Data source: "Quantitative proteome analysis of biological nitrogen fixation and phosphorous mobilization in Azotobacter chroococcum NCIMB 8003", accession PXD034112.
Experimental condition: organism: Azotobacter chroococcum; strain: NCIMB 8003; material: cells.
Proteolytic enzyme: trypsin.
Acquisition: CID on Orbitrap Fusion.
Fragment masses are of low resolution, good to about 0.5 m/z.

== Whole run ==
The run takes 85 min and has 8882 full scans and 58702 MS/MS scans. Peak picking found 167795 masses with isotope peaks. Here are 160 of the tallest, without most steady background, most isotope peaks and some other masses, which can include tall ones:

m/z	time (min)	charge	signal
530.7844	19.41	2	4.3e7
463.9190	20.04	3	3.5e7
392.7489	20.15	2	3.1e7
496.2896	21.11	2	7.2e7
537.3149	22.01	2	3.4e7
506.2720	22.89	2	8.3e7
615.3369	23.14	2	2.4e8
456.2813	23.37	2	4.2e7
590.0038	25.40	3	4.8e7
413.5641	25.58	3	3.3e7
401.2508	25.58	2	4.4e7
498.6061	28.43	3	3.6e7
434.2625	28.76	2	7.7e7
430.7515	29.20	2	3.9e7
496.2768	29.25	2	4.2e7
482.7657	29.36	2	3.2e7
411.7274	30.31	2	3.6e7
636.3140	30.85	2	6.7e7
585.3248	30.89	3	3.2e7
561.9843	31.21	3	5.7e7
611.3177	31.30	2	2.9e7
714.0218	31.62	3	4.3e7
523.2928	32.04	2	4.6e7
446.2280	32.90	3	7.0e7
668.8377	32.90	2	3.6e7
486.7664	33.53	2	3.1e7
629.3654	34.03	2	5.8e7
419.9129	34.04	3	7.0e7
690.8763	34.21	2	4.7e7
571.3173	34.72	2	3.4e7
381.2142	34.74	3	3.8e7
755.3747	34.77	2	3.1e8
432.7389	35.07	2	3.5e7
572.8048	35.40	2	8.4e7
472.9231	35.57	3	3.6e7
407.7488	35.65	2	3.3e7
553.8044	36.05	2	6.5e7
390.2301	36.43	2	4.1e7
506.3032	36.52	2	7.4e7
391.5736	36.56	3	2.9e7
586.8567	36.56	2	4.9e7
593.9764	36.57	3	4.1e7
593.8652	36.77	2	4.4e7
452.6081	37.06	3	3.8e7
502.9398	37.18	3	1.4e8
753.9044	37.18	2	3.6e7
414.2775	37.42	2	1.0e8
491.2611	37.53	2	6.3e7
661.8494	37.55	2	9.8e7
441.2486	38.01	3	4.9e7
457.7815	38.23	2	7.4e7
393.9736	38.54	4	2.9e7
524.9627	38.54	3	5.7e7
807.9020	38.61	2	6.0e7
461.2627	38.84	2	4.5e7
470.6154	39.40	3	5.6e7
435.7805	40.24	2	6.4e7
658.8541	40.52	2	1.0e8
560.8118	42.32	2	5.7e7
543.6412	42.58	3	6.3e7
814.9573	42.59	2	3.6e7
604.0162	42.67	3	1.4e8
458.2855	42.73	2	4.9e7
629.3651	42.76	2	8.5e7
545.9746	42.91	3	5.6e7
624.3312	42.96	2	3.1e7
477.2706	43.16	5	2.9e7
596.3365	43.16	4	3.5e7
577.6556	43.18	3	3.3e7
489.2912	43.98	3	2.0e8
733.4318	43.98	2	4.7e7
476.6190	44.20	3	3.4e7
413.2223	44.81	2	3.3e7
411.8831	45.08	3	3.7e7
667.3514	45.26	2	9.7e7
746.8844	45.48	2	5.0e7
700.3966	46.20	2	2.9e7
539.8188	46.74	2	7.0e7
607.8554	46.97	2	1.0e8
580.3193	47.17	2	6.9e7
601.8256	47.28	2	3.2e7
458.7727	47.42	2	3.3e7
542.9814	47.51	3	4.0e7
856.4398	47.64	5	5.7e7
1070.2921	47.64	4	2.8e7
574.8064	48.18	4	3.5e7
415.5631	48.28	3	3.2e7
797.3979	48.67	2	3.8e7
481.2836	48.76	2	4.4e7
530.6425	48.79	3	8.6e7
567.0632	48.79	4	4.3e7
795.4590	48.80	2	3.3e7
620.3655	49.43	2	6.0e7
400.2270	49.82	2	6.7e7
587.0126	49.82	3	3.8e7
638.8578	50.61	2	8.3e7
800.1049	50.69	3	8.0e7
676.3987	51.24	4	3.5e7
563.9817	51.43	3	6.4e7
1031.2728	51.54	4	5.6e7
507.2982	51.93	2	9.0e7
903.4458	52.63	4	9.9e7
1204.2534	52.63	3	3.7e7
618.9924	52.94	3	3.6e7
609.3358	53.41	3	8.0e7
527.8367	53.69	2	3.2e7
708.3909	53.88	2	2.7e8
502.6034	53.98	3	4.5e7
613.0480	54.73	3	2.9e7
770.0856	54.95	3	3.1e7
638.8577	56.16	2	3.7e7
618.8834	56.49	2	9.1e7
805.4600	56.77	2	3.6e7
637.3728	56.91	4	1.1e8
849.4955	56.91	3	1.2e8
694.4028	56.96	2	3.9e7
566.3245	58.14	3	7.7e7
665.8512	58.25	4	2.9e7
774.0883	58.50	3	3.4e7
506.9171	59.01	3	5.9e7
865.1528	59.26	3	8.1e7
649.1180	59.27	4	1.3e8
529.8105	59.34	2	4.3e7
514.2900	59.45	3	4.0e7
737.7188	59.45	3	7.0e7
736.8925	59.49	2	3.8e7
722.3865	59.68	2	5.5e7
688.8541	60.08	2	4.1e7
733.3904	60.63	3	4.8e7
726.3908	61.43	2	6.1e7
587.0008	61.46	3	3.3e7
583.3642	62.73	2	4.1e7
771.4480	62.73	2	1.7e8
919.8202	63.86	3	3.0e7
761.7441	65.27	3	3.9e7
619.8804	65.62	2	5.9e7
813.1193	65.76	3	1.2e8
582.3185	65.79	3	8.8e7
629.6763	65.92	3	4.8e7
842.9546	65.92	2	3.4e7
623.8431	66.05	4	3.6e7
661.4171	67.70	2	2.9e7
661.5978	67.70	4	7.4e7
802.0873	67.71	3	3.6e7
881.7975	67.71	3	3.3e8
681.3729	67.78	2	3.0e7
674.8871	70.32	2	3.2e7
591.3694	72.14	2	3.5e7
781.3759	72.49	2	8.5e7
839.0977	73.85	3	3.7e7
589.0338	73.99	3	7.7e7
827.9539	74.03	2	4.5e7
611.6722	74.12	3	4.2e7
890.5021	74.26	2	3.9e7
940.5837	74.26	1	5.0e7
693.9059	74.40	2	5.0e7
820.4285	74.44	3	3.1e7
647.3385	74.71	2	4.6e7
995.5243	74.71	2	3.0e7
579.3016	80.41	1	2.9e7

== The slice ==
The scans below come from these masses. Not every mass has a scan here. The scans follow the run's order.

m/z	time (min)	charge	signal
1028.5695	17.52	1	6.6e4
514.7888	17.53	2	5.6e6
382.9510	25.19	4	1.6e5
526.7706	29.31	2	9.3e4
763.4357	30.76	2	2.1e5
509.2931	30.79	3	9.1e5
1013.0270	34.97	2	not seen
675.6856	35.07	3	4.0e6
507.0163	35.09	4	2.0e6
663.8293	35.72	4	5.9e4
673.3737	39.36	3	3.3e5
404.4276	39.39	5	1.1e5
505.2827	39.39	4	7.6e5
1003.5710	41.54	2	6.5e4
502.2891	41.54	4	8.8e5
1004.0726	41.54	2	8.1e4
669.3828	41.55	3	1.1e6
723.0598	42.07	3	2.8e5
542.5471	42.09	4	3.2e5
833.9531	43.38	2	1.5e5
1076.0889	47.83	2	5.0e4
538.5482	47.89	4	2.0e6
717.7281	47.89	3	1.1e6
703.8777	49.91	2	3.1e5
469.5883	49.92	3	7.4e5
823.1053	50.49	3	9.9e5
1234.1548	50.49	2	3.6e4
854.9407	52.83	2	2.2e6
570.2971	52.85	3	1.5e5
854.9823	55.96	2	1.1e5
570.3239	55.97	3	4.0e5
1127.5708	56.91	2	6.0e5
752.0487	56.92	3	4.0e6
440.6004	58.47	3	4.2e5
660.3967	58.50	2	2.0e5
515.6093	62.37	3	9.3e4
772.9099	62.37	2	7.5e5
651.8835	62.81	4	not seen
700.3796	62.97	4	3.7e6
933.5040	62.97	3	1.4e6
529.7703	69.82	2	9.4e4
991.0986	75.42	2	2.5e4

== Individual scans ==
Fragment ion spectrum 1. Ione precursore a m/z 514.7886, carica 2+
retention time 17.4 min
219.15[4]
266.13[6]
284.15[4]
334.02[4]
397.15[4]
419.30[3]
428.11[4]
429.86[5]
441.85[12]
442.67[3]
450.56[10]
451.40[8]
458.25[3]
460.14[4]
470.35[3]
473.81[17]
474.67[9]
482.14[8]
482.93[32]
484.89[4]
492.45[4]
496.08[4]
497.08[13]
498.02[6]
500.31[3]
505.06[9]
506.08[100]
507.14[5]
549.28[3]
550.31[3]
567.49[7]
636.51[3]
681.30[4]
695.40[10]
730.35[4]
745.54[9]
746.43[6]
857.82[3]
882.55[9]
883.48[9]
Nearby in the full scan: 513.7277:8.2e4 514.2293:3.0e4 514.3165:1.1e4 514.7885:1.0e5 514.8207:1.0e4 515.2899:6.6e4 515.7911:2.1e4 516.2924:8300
Matches:
- M[Oxidation]ADKGIIHK	99%
Explained peaks: y_5 (567.49); y_6 (695.40); b_2 (219.15); b_3 (334.02); b_7 (745.54); b_8 (882.55); y_4-H2O (492.45); precursor-H2O++ (506.08)

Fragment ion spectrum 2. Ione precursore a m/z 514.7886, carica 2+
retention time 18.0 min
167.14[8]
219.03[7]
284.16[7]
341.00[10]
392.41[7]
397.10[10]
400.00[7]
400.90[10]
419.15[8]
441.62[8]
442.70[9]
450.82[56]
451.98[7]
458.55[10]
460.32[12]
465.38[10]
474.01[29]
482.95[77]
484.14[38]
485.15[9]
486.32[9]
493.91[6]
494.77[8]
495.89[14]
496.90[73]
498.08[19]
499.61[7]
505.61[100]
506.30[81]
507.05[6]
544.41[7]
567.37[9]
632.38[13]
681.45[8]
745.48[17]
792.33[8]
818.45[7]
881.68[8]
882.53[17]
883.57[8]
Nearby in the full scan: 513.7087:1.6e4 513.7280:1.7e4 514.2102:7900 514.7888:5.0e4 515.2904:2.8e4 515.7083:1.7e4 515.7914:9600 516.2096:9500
Same precursor as scan 1. The peaks in common include that scan's b_2, b_7, b_8 and y_5.
Matches:
- M[Oxidation]ADKGIIHK	98%
Explained peaks: y_2 (284.16); y_5 (567.37); y_8 (881.68); b_2 (219.03); b_6 (632.38); b_7 (745.48); b_8 (882.53); precursor-H2O++ (505.61); b_8 M+1 (883.57)

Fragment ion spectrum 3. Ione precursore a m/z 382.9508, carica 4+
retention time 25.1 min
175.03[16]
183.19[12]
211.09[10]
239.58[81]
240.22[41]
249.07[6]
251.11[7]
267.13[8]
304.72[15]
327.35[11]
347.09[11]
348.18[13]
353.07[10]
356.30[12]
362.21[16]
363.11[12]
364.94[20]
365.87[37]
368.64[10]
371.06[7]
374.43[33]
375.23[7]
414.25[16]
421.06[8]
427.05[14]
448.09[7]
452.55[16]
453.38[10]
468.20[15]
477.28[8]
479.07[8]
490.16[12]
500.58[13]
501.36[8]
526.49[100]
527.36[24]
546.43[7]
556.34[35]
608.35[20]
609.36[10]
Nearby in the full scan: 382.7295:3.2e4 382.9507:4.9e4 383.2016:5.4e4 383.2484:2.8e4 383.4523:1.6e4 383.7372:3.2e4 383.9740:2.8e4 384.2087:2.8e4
Matches: not identified

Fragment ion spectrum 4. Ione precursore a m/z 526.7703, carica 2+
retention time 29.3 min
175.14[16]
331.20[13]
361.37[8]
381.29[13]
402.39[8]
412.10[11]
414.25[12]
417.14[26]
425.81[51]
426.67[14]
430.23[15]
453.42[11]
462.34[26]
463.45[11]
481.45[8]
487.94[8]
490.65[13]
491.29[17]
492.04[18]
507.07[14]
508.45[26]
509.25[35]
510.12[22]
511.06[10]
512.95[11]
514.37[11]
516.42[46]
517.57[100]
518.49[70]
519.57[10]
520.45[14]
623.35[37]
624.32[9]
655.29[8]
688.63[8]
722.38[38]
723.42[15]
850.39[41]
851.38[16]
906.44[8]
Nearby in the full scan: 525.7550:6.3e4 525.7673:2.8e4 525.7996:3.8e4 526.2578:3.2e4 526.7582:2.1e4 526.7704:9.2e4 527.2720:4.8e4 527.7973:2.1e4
Matches:
- AMQVNQYAK	99%
Explained peaks: y_3 (381.29); y_4 (509.25); y_5 (623.35); y_6 (722.38); y_7 (850.39); y_7++ (425.81); b_3 (331.20); b_4 (430.23); b_8 (906.44); b_6-NH3 (655.29); a_2 (175.14); y_8++ or y_4-H2O (491.29); precursor-H2O++ (517.57); y_5 M+1 (624.32); y_6 M+1 (723.42); y_7 M+1 (851.38)

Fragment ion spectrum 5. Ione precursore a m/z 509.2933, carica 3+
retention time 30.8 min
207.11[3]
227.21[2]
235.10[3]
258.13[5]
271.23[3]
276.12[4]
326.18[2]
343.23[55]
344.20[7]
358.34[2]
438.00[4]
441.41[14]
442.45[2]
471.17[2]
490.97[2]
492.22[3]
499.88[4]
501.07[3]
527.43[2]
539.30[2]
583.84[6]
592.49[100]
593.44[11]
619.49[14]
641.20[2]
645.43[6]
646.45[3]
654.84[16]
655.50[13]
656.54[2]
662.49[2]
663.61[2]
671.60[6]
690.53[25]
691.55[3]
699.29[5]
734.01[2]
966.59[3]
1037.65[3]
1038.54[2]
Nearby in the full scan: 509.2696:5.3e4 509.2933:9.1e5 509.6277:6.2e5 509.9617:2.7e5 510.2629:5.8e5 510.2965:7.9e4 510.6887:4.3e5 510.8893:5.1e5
Matches:
- RADPARVDTALAAAK	99%
Explained peaks: y_7 (645.43); y_12++ (592.49); b_3 (343.23); b_8++ (441.41); b_12++ (619.49); b_13++ (654.84); b_14++ (690.53); y_3-H2O (271.23); b_3-NH3 (326.18); y_7 M+1 (646.45)

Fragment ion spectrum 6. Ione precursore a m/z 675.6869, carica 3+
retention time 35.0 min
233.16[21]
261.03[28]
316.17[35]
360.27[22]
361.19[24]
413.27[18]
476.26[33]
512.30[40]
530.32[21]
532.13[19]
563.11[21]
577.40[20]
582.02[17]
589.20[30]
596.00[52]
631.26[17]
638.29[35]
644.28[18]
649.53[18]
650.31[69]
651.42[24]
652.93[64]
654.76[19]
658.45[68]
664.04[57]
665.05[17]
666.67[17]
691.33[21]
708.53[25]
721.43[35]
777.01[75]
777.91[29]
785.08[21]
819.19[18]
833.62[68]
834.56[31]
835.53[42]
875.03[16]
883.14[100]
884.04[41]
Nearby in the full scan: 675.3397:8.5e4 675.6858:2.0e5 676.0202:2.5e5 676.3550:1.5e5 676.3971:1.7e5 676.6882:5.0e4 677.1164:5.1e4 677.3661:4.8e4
Matches:
- IFVLHADHEQNASTSTVR	99%
Explained peaks: y_5 (563.11); y_6 (650.31); y_7 (721.43); y_7++ (361.19); y_8 (835.53); y_13++ (708.53); y_14++ (777.01); y_15++ (833.62); y_16++ (883.14); y_16+++ (589.20); y_17+++ (638.29); b_2 (261.03); b_3 (360.27); b_9++ (532.13); b_10++ (596.00); b_11++ (652.93); a_2 (233.16); y_6 M+1 (651.42)

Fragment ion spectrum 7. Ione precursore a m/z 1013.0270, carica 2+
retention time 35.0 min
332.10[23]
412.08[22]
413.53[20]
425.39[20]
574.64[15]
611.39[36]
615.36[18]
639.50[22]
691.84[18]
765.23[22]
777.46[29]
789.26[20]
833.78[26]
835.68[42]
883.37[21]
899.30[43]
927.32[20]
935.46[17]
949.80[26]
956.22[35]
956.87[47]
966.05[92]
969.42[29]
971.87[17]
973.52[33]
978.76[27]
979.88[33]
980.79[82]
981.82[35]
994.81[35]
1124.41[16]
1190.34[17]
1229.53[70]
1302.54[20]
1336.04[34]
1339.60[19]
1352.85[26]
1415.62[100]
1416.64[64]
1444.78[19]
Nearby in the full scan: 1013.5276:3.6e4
The same neutral mass as scan 6, at another charge and at about the same time. Recurring here: scan 6's y_8, y_15++ and y_16++.
Matches:
- IFVLHADHEQNASTSTVR	90%
Explained peaks: y_8 (835.68); y_11 (1229.53); y_11++ (615.36); y_13 (1415.62); y_15++ (833.78); y_16++ (883.37); y_17++ (956.87); b_10 (1190.34); b_13-H2O (1444.78); a_3 (332.10); y_13 M+1 (1416.64)

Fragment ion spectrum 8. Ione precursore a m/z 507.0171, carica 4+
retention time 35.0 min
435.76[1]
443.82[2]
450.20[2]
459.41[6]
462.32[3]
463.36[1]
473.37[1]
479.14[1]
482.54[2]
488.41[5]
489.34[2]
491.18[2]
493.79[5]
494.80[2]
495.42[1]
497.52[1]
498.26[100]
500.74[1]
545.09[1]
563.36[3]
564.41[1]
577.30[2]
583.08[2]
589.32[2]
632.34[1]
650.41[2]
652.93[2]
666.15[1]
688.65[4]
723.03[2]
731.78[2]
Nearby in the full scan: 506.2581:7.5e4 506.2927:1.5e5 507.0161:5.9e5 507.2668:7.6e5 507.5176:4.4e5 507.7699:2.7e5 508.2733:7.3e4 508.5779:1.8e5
Matches:
- IFVLHADHEQNASTSTVR	90%
Explained peaks: y_4 (462.32); y_5 (563.36); b_11++ (652.93); b_12++ (688.65); y_4 M+1 (463.36); y_5 M+1 (564.41)

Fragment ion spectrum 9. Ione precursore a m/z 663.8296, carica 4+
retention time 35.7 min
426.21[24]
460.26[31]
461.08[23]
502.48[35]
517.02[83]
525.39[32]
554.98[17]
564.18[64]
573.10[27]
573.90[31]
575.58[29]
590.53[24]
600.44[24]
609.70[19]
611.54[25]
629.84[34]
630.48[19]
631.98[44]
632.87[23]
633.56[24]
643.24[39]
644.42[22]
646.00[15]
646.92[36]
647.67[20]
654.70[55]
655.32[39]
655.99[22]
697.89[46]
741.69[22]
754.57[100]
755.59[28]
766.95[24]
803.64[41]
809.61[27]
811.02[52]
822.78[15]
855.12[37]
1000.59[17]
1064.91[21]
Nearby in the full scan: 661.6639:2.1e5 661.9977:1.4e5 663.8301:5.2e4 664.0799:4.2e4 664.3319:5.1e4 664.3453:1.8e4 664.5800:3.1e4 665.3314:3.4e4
Matches:
- LLEHC[Carbamidomethyl]EHLLITGGHGDESEVHNR	99%
Explained peaks: y_3 (426.21); y_4 (525.39); y_10++ (590.53); y_12++ (647.67); y_13++ (697.89); y_14++ (754.57); y_15++ (811.02); y_21+++ (809.61); b_7++ (460.26); b_8++ (517.02); b_10++ (629.84); b_19++ (1064.91)

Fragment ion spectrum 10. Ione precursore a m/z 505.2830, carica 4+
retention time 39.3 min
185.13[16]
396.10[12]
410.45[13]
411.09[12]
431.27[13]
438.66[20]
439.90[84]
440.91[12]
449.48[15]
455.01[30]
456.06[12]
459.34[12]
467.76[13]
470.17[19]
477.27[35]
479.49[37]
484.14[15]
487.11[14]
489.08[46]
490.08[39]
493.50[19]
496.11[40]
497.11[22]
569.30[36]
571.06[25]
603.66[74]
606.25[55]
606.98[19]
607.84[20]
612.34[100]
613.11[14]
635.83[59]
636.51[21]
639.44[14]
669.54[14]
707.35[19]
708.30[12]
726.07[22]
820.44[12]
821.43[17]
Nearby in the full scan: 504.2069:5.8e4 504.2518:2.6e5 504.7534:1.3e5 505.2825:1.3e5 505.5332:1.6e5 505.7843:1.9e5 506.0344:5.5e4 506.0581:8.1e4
Matches:
- LAEYLDKHGLPAAAIHGNK	99%
Explained peaks: y_4 (455.01); y_6 (639.44); y_9++ (439.90); y_10++ (496.11); y_12+++ (396.10); y_16+++ (569.30); y_17+++ (612.34); y_18+++ (635.83); b_2 (185.13); b_4 (477.27); b_10++ (571.06); b_14++ (726.07); y_4 M+1 (456.06)

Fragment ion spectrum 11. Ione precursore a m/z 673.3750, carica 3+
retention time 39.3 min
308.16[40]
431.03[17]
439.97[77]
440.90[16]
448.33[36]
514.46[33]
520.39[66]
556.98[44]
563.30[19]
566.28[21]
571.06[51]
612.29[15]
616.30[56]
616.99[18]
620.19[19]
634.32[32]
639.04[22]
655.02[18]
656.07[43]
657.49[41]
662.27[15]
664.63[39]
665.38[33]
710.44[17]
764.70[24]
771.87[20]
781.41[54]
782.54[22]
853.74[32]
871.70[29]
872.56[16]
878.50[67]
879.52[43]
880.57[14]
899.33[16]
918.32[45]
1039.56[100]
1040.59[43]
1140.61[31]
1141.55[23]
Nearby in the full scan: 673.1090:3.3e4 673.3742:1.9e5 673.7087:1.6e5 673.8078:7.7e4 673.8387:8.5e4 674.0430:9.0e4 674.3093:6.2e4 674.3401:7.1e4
The same neutral mass as scan 10, in a different charge state and at about the same time. Recurring here: scan 10's b_10++, y_9++ and y_17+++.
Matches:
- LAEYLDKHGLPAAAIHGNK	99%
Explained peaks: y_7 (710.44); y_8 (781.41); y_9 (878.50); y_9++ (439.97); y_13++ (657.49); y_15++ (771.87); y_17+++ (612.29); b_9++ (514.46); b_10 (1140.61); b_10++ (571.06); b_12++ (655.02); b_10 M+1 (1141.55)

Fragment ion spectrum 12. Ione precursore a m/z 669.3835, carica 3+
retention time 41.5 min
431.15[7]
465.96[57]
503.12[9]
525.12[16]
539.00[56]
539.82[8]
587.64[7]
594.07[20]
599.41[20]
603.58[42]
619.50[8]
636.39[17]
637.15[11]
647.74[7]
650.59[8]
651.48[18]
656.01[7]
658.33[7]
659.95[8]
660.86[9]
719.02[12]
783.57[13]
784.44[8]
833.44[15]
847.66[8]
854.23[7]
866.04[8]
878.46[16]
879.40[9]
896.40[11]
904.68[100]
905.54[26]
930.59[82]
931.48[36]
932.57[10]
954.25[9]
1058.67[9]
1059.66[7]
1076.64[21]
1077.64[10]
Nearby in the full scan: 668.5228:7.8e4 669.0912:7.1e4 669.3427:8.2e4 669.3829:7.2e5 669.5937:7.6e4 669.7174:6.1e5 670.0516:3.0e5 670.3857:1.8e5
Matches:
- VVNQELHKGAPYAPLLEK	99%
Explained peaks: y_5 (599.41); y_7 (833.44); y_8 (930.59); y_8++ (465.96); y_10 (1058.67); y_11++ (594.07); y_13++ (719.02); y_14++ (783.57); y_15++ (847.66); y_16++ (904.68); y_16+++ (603.58); y_17++ (954.25); b_10 (1076.64); b_10++ (539.00); b_11++ (587.64); b_16++ (866.04); b_12-H2O++ (659.95); y_8 M+1 (931.48); b_10 M+1 (1077.64)

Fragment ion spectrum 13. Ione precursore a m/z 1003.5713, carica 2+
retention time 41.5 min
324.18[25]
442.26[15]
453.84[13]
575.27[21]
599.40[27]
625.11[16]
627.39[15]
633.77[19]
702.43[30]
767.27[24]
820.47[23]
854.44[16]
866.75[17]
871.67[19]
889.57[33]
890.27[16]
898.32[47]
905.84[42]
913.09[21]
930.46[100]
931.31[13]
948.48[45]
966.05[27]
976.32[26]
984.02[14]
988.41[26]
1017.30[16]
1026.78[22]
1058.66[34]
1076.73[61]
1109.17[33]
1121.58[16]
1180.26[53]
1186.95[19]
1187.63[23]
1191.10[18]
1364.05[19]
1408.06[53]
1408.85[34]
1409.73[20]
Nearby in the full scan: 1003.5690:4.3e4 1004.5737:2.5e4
Same neutral mass as scan 12, at another charge and at about the same time. The peaks in common include scan 12's b_10, y_5 and y_10.
Matches:
- VVNQELHKGAPYAPLLEK	60%
Explained peaks: y_5 (599.40); y_10 (1058.66); y_11 (1186.95); b_7 (820.47); b_8 (948.48); b_10 (1076.73); b_9-NH3 (988.41); y_8 or b_8-H2O (930.46)

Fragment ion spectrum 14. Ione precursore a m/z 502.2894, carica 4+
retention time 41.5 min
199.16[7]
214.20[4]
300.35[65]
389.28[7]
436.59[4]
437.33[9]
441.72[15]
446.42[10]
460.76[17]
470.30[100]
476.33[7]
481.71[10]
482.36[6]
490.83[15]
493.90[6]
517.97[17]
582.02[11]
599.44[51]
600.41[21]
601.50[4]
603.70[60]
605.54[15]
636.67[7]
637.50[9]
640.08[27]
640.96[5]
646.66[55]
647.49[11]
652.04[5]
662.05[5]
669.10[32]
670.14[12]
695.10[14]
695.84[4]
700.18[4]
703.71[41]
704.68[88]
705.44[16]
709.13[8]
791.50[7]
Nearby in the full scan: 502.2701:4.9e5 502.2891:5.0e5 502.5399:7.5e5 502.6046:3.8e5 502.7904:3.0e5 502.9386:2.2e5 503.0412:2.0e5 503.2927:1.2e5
Matches:
- VVNQELHKGAPYAPLLEK	90%
Explained peaks: y_3 (389.28); y_5 (599.44); y_5++ (300.35); y_16+++ (603.70); y_17+++ (636.67); b_2 (199.16); b_12++ (669.10); b_12+++ (446.42); b_13++ (704.68); b_13+++ (470.30); y_5 M+1 (600.41)

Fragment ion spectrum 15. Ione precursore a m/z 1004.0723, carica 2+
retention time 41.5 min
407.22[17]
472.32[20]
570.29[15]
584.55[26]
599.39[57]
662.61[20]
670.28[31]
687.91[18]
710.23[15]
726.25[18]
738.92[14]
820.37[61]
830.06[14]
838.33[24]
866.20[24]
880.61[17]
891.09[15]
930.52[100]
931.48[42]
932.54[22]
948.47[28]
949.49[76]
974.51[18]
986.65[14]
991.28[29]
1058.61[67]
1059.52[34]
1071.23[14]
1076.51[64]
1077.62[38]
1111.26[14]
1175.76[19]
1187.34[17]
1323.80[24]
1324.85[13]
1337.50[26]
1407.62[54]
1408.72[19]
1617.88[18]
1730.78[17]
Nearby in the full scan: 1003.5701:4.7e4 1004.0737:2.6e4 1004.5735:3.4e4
Matches:
- VVNQELHKGAPYAPLLEK picked at isotope +1	99%
Explained peaks: y_5 (599.39); y_6 (670.28); y_8 (930.52); y_10 (1058.61); y_12 (1323.80); y_12++ (662.61); b_5 (570.29); b_7 (820.37); b_8 (948.47); b_10 (1076.51); b_13 (1407.62); b_15 (1617.88); b_16++ (866.20); y_8 M+1 (931.48); y_10 M+1 (1059.52); b_10 M+1 (1077.62); y_12 M+1 (1324.85); b_13 M+1 (1408.72)

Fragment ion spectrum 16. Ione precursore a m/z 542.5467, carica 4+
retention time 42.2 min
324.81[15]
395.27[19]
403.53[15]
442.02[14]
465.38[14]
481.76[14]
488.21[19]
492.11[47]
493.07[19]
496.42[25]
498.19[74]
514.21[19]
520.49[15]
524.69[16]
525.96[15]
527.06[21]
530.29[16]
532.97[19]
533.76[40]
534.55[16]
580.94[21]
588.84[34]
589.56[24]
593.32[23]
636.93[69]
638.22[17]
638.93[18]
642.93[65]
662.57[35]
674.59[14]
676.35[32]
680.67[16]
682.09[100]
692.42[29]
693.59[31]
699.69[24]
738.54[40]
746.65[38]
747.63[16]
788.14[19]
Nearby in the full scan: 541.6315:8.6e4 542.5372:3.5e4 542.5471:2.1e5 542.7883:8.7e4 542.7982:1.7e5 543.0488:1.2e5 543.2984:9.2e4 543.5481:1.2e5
Matches:
- AGLPHTVPAM[Oxidation]TLNKVC[Carbamidomethyl]GSGLK	95%
Explained peaks: y_9++ (481.76); y_12++ (662.57); y_14++ (746.65); y_14+++ (498.19); y_18+++ (642.93); b_7 (676.35); b_10++ (496.42); y_11++ or b_17+++ (588.84)

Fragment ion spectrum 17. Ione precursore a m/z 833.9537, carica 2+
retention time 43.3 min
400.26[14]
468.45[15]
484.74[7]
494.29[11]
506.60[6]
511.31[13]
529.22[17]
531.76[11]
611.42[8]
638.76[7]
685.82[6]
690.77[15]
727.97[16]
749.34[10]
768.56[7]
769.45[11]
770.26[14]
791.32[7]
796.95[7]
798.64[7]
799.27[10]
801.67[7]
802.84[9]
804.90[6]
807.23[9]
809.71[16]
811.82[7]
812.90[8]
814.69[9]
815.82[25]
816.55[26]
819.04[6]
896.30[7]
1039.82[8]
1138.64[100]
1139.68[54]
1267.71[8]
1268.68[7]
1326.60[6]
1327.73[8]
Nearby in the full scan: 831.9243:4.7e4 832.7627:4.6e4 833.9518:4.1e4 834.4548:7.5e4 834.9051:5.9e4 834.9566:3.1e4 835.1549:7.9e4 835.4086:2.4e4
Matches:
- LVQSTPAEALQEPQR	90%
Explained peaks: y_3 (400.26); y_10 (1138.64); y_12 (1326.60); y_13++ (727.97); b_12 (1267.71); y_11-H2O++ (611.42); y_14-H2O++ (768.56); b_5-H2O or y_4-H2O (511.31); y_4 or b_5 (529.22); y_10 M+1 (1139.68); b_12 M+1 (1268.68)

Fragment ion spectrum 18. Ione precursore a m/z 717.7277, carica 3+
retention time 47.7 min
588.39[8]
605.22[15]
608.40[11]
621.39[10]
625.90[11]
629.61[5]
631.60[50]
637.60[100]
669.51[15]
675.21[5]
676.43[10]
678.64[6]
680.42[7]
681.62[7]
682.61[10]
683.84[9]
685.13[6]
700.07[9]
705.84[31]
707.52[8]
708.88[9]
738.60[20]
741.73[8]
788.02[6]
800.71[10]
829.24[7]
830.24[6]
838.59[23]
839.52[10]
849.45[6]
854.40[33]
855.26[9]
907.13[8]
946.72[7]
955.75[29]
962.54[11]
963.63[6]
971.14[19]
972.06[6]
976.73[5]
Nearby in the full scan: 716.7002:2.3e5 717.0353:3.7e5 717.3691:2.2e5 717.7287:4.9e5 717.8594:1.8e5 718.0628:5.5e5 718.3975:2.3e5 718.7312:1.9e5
Relative to scan 16, this peptide measures about 16.00 Da lighter. The peaks in common include that scan's b_7. Moved by the same mass, divided by the ion's charge: that scan's y_14++ to 738.60, y_18+++ to 637.60.
Matches:
- AGLPHTVPAMTLNKVC[Carbamidomethyl]GSGLK	90%
Explained peaks: y_6 (621.39); y_9 (962.54); y_14++ (738.60); y_15++ (788.02); y_16++ (838.59); y_17++ (907.13); y_17+++ (605.22); y_18++ (955.75); y_18+++ (637.60); b_7 (676.43); b_19+++ (631.60); b_14-H2O++ (707.52); y_9 M+1 (963.63)

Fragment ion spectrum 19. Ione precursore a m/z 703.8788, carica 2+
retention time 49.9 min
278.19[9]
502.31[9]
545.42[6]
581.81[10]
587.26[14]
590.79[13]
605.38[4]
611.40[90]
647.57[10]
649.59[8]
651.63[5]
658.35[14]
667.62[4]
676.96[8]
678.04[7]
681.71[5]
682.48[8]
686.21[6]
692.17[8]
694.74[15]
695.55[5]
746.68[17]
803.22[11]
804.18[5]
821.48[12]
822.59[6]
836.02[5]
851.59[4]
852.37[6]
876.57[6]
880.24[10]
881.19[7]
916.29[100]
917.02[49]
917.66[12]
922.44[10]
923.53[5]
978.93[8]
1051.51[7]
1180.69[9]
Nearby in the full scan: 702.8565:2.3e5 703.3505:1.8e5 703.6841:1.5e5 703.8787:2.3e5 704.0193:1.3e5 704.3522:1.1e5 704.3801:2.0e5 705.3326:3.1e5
Matches:
- ILEETYGVFAHK	99%
Explained peaks: y_4 (502.31); y_6 (658.35); y_7 (821.48); y_8 (922.44); y_9 (1051.51); y_10 (1180.69); y_10++ (590.79); y_11++ (647.57); y_10-H2O++ (581.81); precursor-H2O++ (694.74); y_7 M+1 (822.59); y_8 M+1 (923.53)

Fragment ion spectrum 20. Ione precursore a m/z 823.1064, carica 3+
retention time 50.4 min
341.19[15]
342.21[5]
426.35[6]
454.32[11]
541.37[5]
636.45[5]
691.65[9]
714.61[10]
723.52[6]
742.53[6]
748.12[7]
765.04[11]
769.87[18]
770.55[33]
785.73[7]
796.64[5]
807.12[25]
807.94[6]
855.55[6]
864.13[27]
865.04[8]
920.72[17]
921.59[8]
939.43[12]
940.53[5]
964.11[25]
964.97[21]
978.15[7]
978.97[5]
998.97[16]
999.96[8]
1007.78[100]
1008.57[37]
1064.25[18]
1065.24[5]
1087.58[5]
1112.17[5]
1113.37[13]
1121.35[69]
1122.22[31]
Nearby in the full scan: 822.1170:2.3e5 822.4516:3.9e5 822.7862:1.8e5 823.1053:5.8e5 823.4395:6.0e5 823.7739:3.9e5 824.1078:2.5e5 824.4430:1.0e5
Matches:
- IINISSINGQRGQFGQTNYSAAK	99%
Explained peaks: y_9 (939.43); y_13++ (714.61); y_15++ (807.12); y_16++ (864.13); y_17++ (920.72); y_18++ (964.11); y_19++ (1007.78); y_20++ (1064.25); y_21++ (1121.35); y_22+++ (785.73); b_3 (341.19); b_4 (454.32); b_5 (541.37); b_8 (855.55); b_13++ (691.65); b_14++ (765.04); y_21-H2O++ (1112.17); b_7-H2O (723.52); a_4 (426.35); y_14-NH3++ or y_14-H2O++ (769.87); y_19-NH3++ or y_19-H2O++ (998.97); y_9 M+1 (940.53)

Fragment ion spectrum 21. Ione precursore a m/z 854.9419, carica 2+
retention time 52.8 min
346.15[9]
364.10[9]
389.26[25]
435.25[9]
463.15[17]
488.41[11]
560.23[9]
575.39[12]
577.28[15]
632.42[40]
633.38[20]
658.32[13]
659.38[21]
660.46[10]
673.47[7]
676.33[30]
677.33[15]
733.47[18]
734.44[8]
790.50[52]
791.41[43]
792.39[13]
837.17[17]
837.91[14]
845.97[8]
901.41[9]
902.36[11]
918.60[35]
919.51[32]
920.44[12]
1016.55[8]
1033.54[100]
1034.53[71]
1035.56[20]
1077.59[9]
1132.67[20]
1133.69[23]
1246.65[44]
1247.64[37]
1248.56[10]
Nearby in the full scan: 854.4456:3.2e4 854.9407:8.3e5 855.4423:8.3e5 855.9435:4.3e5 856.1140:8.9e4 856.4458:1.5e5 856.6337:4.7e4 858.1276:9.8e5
Matches:
- FSEVNVDQGTGSVTLR	99%
Explained peaks: y_3 (389.26); y_4 (488.41); y_5 (575.39); y_6 (632.42); y_7 (733.47); y_8 (790.50); y_9 (918.60); y_10 (1033.54); y_11 (1132.67); y_12 (1246.65); y_13++ (673.47); b_3 (364.10); b_4 (463.15); b_5 (577.28); b_6 (676.33); b_10 (1077.59); y_10-NH3 (1016.55); b_3-H2O (346.15); b_5-NH3 (560.23); b_6-H2O (658.32); b_6-NH3 (659.38); b_8-H2O (901.41); b_8-NH3 (902.36); a_4 (435.25); precursor-H2O++ (845.97); y_6 M+1 (633.38); b_6-NH3 M+1 (660.46); b_6 M+1 (677.33); y_7 M+1 (734.44); y_10 M+1 (1034.53); y_12 M+1 (1247.64)

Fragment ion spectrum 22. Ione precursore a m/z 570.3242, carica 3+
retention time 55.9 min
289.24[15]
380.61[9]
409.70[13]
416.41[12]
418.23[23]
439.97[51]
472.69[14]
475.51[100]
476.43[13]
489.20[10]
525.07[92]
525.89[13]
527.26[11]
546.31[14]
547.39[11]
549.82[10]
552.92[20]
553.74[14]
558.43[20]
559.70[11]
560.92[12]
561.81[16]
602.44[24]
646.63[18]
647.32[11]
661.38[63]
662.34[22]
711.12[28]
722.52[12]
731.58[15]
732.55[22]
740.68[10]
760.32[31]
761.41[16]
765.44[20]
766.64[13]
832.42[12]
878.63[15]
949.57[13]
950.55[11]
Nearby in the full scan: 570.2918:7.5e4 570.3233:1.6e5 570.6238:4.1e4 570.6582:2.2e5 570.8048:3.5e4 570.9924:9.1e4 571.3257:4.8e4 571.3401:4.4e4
Matches:
- AVRPDLLLAVDQEGGR	90%
Explained peaks: y_3 (289.24); y_4 (418.23); y_5 (546.31); y_6 (661.38); y_7 (760.32); y_8++ (416.41); y_9++ (472.69); b_7 (765.44); b_8 (878.63); b_8++ (439.97); b_9 (949.57); b_9++ (475.51); b_10++ (525.07); b_12++ (646.63); b_13++ (711.12); y_6 M+1 (662.34); y_7 M+1 (761.41)

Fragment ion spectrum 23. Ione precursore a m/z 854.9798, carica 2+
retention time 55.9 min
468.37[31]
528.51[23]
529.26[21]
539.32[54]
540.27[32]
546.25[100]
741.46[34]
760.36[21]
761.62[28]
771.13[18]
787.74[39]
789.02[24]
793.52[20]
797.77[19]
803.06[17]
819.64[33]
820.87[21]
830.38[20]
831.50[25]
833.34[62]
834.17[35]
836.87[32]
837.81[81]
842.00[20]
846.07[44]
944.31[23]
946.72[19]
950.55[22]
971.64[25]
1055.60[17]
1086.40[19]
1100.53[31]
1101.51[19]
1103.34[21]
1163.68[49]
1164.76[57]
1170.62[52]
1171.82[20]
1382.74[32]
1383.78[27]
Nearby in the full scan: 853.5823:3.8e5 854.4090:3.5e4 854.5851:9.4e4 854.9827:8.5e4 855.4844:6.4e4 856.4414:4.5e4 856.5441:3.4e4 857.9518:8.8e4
Matches:
- AVRPDLLLAVDQEGGR	99%
Explained peaks: y_5 (546.25); y_7 (760.36); y_8 (831.50); y_11 (1170.62); y_13 (1382.74); y_15++ (819.64); b_5 (539.32); b_11 (1163.68); precursor-H2O++ (846.07); y_13 M+1 (1383.78)

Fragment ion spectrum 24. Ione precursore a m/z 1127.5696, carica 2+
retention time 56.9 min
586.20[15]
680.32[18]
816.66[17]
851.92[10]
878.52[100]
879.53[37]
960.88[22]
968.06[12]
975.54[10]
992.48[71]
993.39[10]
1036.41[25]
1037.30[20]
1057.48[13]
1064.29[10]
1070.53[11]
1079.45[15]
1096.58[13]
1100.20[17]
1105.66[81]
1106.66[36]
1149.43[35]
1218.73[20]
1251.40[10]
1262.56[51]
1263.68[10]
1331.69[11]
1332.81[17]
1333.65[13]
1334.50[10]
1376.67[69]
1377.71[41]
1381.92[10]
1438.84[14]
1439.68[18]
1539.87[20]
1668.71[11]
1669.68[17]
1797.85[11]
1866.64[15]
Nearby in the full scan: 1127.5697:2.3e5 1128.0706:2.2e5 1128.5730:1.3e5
Matches:
- VGYHEETGYLLNPTYEQLK	99%
Explained peaks: y_5 (680.32); y_7 (878.52); y_8 (992.48); y_9 (1105.66); y_10 (1218.73); y_11 (1381.92); y_12 (1438.84); y_13 (1539.87); y_14 (1668.71); y_15 (1797.85); y_16++ (968.06); b_5 (586.20); b_9 (1036.41); b_10 (1149.43); b_11 (1262.56); b_12 (1376.67); b_16 (1866.64); y_8-NH3 (975.54); y_7 M+1 (879.53); y_8 M+1 (993.39); b_9 M+1 (1037.30); y_9 M+1 (1106.66); b_11 M+1 (1263.68); b_12 M+1 (1377.71)

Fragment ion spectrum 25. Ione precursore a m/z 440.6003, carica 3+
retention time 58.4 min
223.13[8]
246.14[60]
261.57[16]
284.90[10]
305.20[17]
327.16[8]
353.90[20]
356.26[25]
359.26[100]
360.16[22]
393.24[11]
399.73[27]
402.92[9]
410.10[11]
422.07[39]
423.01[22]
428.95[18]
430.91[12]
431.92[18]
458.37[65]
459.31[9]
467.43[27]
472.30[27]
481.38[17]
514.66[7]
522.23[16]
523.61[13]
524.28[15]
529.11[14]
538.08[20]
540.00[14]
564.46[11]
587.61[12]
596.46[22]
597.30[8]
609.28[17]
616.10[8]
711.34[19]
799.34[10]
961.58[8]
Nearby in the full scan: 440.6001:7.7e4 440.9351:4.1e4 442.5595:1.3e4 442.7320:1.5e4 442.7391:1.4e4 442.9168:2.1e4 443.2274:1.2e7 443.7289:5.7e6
Matches:
- AGLKLLDSYLAR	99%
Explained peaks: y_2 (246.14); y_3 (359.26); y_4 (522.23); y_5 (609.28); y_5++ (305.20); y_9++ (540.00); b_7 (711.34); b_7++ (356.26); b_8++ (399.73); b_9 (961.58); b_9++ (481.38); b_10++ (538.08); y_11-H2O++ (616.10); b_9-H2O++ (472.30); b_11-H2O++ (564.46); y_10++ or b_6 (596.46); y_3 M+1 (360.16)

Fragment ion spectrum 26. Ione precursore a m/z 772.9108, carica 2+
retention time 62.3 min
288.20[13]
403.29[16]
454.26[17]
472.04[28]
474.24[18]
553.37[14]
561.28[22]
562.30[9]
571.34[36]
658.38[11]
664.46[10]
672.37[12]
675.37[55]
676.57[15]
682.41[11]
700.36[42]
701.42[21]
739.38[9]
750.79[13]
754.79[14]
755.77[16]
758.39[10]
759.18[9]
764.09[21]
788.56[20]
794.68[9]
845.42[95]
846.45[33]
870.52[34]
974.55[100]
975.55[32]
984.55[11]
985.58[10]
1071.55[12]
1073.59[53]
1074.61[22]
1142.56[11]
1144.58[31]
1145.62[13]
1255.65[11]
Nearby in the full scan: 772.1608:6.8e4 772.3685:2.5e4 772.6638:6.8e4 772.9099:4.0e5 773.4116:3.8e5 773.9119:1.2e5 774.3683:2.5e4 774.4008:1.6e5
Matches:
- TDALAVEGLNSALDR	99%
Explained peaks: y_3 (403.29); y_4 (474.24); y_5 (561.28); y_6 (675.37); y_7 (788.56); y_8 (845.42); y_9 (974.55); y_10 (1073.59); y_11 (1144.58); b_3 (288.20); b_6 (571.34); b_7 (700.36); b_9 (870.52); b_10 (984.55); b_11 (1071.55); b_12 (1142.56); b_13 (1255.65); y_6-NH3 (658.38); b_5-H2O (454.26); b_6-H2O (553.37); b_7-H2O (682.41); b_8-H2O (739.38); a_7 (672.37); precursor-H2O++ (764.09); y_5 M+1 (562.30); b_7 M+1 (701.42); y_8 M+1 (846.45); y_9 M+1 (975.55); y_10 M+1 (1074.61); y_11 M+1 (1145.62)

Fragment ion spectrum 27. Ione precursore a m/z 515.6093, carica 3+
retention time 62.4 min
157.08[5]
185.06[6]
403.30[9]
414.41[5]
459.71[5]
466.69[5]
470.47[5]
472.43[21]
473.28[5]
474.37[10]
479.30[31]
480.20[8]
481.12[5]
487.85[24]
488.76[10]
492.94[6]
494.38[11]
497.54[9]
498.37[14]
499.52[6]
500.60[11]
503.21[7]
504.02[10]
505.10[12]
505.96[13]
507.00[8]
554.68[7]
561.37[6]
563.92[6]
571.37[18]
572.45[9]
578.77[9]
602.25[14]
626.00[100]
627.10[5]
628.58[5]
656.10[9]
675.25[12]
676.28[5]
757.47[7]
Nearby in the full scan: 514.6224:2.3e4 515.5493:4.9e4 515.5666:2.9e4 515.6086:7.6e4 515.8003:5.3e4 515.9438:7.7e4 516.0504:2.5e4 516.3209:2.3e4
Same neutral mass as scan 26, in a different charge state and at about the same time. The peaks in common include scan 26's b_6, y_3, y_4 and y_5.
Matches:
- TDALAVEGLNSALDR	99%
Explained peaks: y_3 (403.30); y_4 (474.37); y_5 (561.37); y_9++ (487.85); b_5 (472.43); b_6 (571.37); b_8 (757.47); b_10++ (492.94); b_13++ (628.58); y_1-H2O (157.08); y_8-H2O++ (414.41); y_13-H2O++ (656.10); b_5 M+1 (473.28); b_6 M+1 (572.45)

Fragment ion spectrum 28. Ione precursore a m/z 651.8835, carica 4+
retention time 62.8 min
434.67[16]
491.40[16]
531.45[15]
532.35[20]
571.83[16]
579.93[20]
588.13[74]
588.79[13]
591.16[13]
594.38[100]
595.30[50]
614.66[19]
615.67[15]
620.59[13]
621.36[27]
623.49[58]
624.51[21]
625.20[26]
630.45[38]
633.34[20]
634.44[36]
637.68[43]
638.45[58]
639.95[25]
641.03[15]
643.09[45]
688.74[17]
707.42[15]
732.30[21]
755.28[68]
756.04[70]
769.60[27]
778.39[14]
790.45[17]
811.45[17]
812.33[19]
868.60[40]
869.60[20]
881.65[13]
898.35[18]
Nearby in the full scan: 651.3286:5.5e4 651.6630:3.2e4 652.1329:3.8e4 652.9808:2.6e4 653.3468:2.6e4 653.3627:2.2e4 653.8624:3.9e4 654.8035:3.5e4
Matches:
- RSLALPMVILGTAHPVKFPEAVEK picked at isotope +1	75%
Explained peaks: y_14++ (755.28); y_15++ (812.33); y_19+++ (688.74); b_6 (638.45); b_7 (769.60); b_9++ (491.40); b_6-NH3 (621.36); b_8 or y_16++ (868.60)

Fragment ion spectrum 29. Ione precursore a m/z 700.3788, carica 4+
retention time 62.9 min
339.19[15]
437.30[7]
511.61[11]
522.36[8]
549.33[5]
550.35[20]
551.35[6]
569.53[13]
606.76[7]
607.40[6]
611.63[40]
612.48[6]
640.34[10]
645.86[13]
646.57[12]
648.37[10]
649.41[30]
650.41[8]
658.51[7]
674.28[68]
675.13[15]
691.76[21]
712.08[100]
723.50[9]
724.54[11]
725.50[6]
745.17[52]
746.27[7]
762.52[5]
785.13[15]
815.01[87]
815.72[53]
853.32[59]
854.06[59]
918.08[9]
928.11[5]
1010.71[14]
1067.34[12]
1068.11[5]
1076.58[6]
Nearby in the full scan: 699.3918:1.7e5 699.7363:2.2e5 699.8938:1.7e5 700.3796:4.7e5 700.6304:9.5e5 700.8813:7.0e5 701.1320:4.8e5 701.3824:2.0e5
Matches:
- QLDPLVIGQEHYDTARGVQYVLQR	90%
Explained peaks: y_11++ (645.86); y_13++ (785.13); y_14+++ (569.53); y_15++ (918.08); y_17++ (1010.71); y_17+++ (674.28); y_18++ (1067.34); y_18+++ (712.08); y_19+++ (745.17); y_21+++ (815.01); b_3-H2O (339.19); b_4-NH3 (437.30); b_5-H2O (549.33); b_5-NH3 (550.35); b_6-H2O (648.37); b_7-NH3 (762.52); b_10-NH3 (1076.58); y_14++ or y_22+++ (853.32); b_5-NH3 M+1 (551.35)

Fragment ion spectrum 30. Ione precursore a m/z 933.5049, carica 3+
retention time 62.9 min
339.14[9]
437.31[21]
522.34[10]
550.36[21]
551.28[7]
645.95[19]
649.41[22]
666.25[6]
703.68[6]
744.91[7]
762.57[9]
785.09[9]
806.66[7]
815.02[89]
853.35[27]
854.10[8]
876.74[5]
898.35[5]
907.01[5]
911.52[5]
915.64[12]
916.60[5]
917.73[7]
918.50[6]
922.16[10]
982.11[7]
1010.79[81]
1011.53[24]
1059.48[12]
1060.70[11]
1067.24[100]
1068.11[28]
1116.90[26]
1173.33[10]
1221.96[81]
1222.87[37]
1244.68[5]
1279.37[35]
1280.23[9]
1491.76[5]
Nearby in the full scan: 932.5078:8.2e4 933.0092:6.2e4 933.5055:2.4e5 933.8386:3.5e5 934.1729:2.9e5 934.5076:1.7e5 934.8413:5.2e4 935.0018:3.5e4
Same neutral mass as scan 29, at another charge and at about the same time. Recurring here: scan 29's y_11++, y_13++, y_17++, y_18++, y_19+++ and y_21+++.
Matches:
- QLDPLVIGQEHYDTARGVQYVLQR	99%
Explained peaks: y_6 (806.66); y_11++ (645.95); y_12++ (703.68); y_13++ (785.09); y_16++ (982.11); y_17++ (1010.79); y_18++ (1067.24); y_19++ (1116.90); y_19+++ (744.91); y_20++ (1173.33); y_21++ (1221.96); y_21+++ (815.02); y_22++ (1279.37); b_6 (666.25); b_3-H2O (339.14); b_4-NH3 (437.31); b_5-NH3 (550.36); b_6-NH3 (649.41); b_13-NH3 (1491.76); y_14++ or y_22+++ (853.35); b_5-NH3 M+1 (551.28)

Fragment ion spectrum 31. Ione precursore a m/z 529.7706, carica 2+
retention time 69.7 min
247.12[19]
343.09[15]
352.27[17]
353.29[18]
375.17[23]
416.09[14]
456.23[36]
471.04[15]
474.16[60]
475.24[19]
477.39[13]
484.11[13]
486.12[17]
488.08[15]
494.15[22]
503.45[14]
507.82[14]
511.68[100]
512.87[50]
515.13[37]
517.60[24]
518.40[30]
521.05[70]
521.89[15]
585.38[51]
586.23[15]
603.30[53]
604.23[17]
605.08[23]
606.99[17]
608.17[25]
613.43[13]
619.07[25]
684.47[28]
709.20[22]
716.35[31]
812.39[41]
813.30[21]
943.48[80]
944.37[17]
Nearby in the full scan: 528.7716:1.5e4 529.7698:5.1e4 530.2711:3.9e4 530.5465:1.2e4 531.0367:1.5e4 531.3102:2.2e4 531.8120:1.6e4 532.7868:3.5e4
Matches:
- ADGVIEVQMP	99%
Explained peaks: y_2 (247.12); y_3 (375.17); y_4 (474.16); y_5 (603.30); y_6 (716.35); b_4 (343.09); b_6 (585.38); b_7 (684.47); b_8 (812.39); b_9 (943.48); b_5 or y_4-H2O (456.23); precursor-H2O++ (521.05); y_4 M+1 (475.24); y_5 M+1 (604.23); b_8 M+1 (813.30); b_9 M+1 (944.37)

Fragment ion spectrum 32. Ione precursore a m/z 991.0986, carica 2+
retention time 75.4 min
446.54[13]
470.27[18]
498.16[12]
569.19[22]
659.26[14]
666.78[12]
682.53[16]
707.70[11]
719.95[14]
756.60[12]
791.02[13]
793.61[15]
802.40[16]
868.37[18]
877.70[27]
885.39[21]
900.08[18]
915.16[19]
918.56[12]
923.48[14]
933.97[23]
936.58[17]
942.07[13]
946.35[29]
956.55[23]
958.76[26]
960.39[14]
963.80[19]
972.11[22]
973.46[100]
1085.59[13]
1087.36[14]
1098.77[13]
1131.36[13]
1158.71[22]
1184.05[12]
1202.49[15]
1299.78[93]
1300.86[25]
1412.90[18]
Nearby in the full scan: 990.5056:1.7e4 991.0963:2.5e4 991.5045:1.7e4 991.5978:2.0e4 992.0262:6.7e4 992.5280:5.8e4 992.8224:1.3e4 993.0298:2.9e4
Matches:
- AVALDVLPSELVQSLSVIK	55%
Explained peaks: y_4 (446.54); y_11 (1202.49); y_12 (1299.78); y_13 (1412.90); b_5 (470.27); b_6 (569.19); b_7 (682.53); y_14++ or y_7-H2O (756.60); y_12 M+1 (1300.86)

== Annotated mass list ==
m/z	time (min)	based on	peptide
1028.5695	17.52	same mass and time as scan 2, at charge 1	M[Oxidation]ADKGIIHK
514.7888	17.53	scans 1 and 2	M[Oxidation]ADKGIIHK
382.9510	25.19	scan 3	no label
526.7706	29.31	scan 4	AMQVNQYAK
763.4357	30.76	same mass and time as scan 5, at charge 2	RADPARVDTALAAAK
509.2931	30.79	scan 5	RADPARVDTALAAAK
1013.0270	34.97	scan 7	IFVLHADHEQNASTSTVR
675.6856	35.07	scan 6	IFVLHADHEQNASTSTVR
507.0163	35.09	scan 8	IFVLHADHEQNASTSTVR
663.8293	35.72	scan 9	LLEHC[Carbamidomethyl]EHLLITGGHGDESEVHNR
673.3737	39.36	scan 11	LAEYLDKHGLPAAAIHGNK
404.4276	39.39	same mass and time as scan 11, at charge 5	LAEYLDKHGLPAAAIHGNK
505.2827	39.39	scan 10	LAEYLDKHGLPAAAIHGNK
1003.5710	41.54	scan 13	VVNQELHKGAPYAPLLEK (uncertain)
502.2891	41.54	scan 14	VVNQELHKGAPYAPLLEK
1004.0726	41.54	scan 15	VVNQELHKGAPYAPLLEK picked at isotope +1
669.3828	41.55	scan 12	VVNQELHKGAPYAPLLEK
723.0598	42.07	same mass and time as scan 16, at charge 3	AGLPHTVPAM[Oxidation]TLNKVC[Carbamidomethyl]GSGLK
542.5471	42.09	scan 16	AGLPHTVPAM[Oxidation]TLNKVC[Carbamidomethyl]GSGLK
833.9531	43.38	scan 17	LVQSTPAEALQEPQR
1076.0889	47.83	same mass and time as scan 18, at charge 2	AGLPHTVPAMTLNKVC[Carbamidomethyl]GSGLK
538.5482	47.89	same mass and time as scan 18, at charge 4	AGLPHTVPAMTLNKVC[Carbamidomethyl]GSGLK
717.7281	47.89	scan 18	AGLPHTVPAMTLNKVC[Carbamidomethyl]GSGLK
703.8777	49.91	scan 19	ILEETYGVFAHK
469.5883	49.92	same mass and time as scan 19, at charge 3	ILEETYGVFAHK
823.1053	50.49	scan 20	IINISSINGQRGQFGQTNYSAAK
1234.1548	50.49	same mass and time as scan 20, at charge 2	IINISSINGQRGQFGQTNYSAAK
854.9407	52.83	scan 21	FSEVNVDQGTGSVTLR
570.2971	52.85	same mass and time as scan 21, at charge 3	FSEVNVDQGTGSVTLR
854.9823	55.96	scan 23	AVRPDLLLAVDQEGGR
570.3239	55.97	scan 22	AVRPDLLLAVDQEGGR
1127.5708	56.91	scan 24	VGYHEETGYLLNPTYEQLK
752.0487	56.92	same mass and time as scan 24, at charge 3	VGYHEETGYLLNPTYEQLK
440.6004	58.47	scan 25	AGLKLLDSYLAR
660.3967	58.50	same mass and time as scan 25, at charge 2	AGLKLLDSYLAR
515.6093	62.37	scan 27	TDALAVEGLNSALDR
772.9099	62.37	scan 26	TDALAVEGLNSALDR
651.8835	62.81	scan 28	RSLALPMVILGTAHPVKFPEAVEK picked at isotope +1 (uncertain)
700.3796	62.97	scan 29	QLDPLVIGQEHYDTARGVQYVLQR
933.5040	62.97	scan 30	QLDPLVIGQEHYDTARGVQYVLQR
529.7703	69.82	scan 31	ADGVIEVQMP
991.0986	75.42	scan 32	AVALDVLPSELVQSLSVIK (uncertain)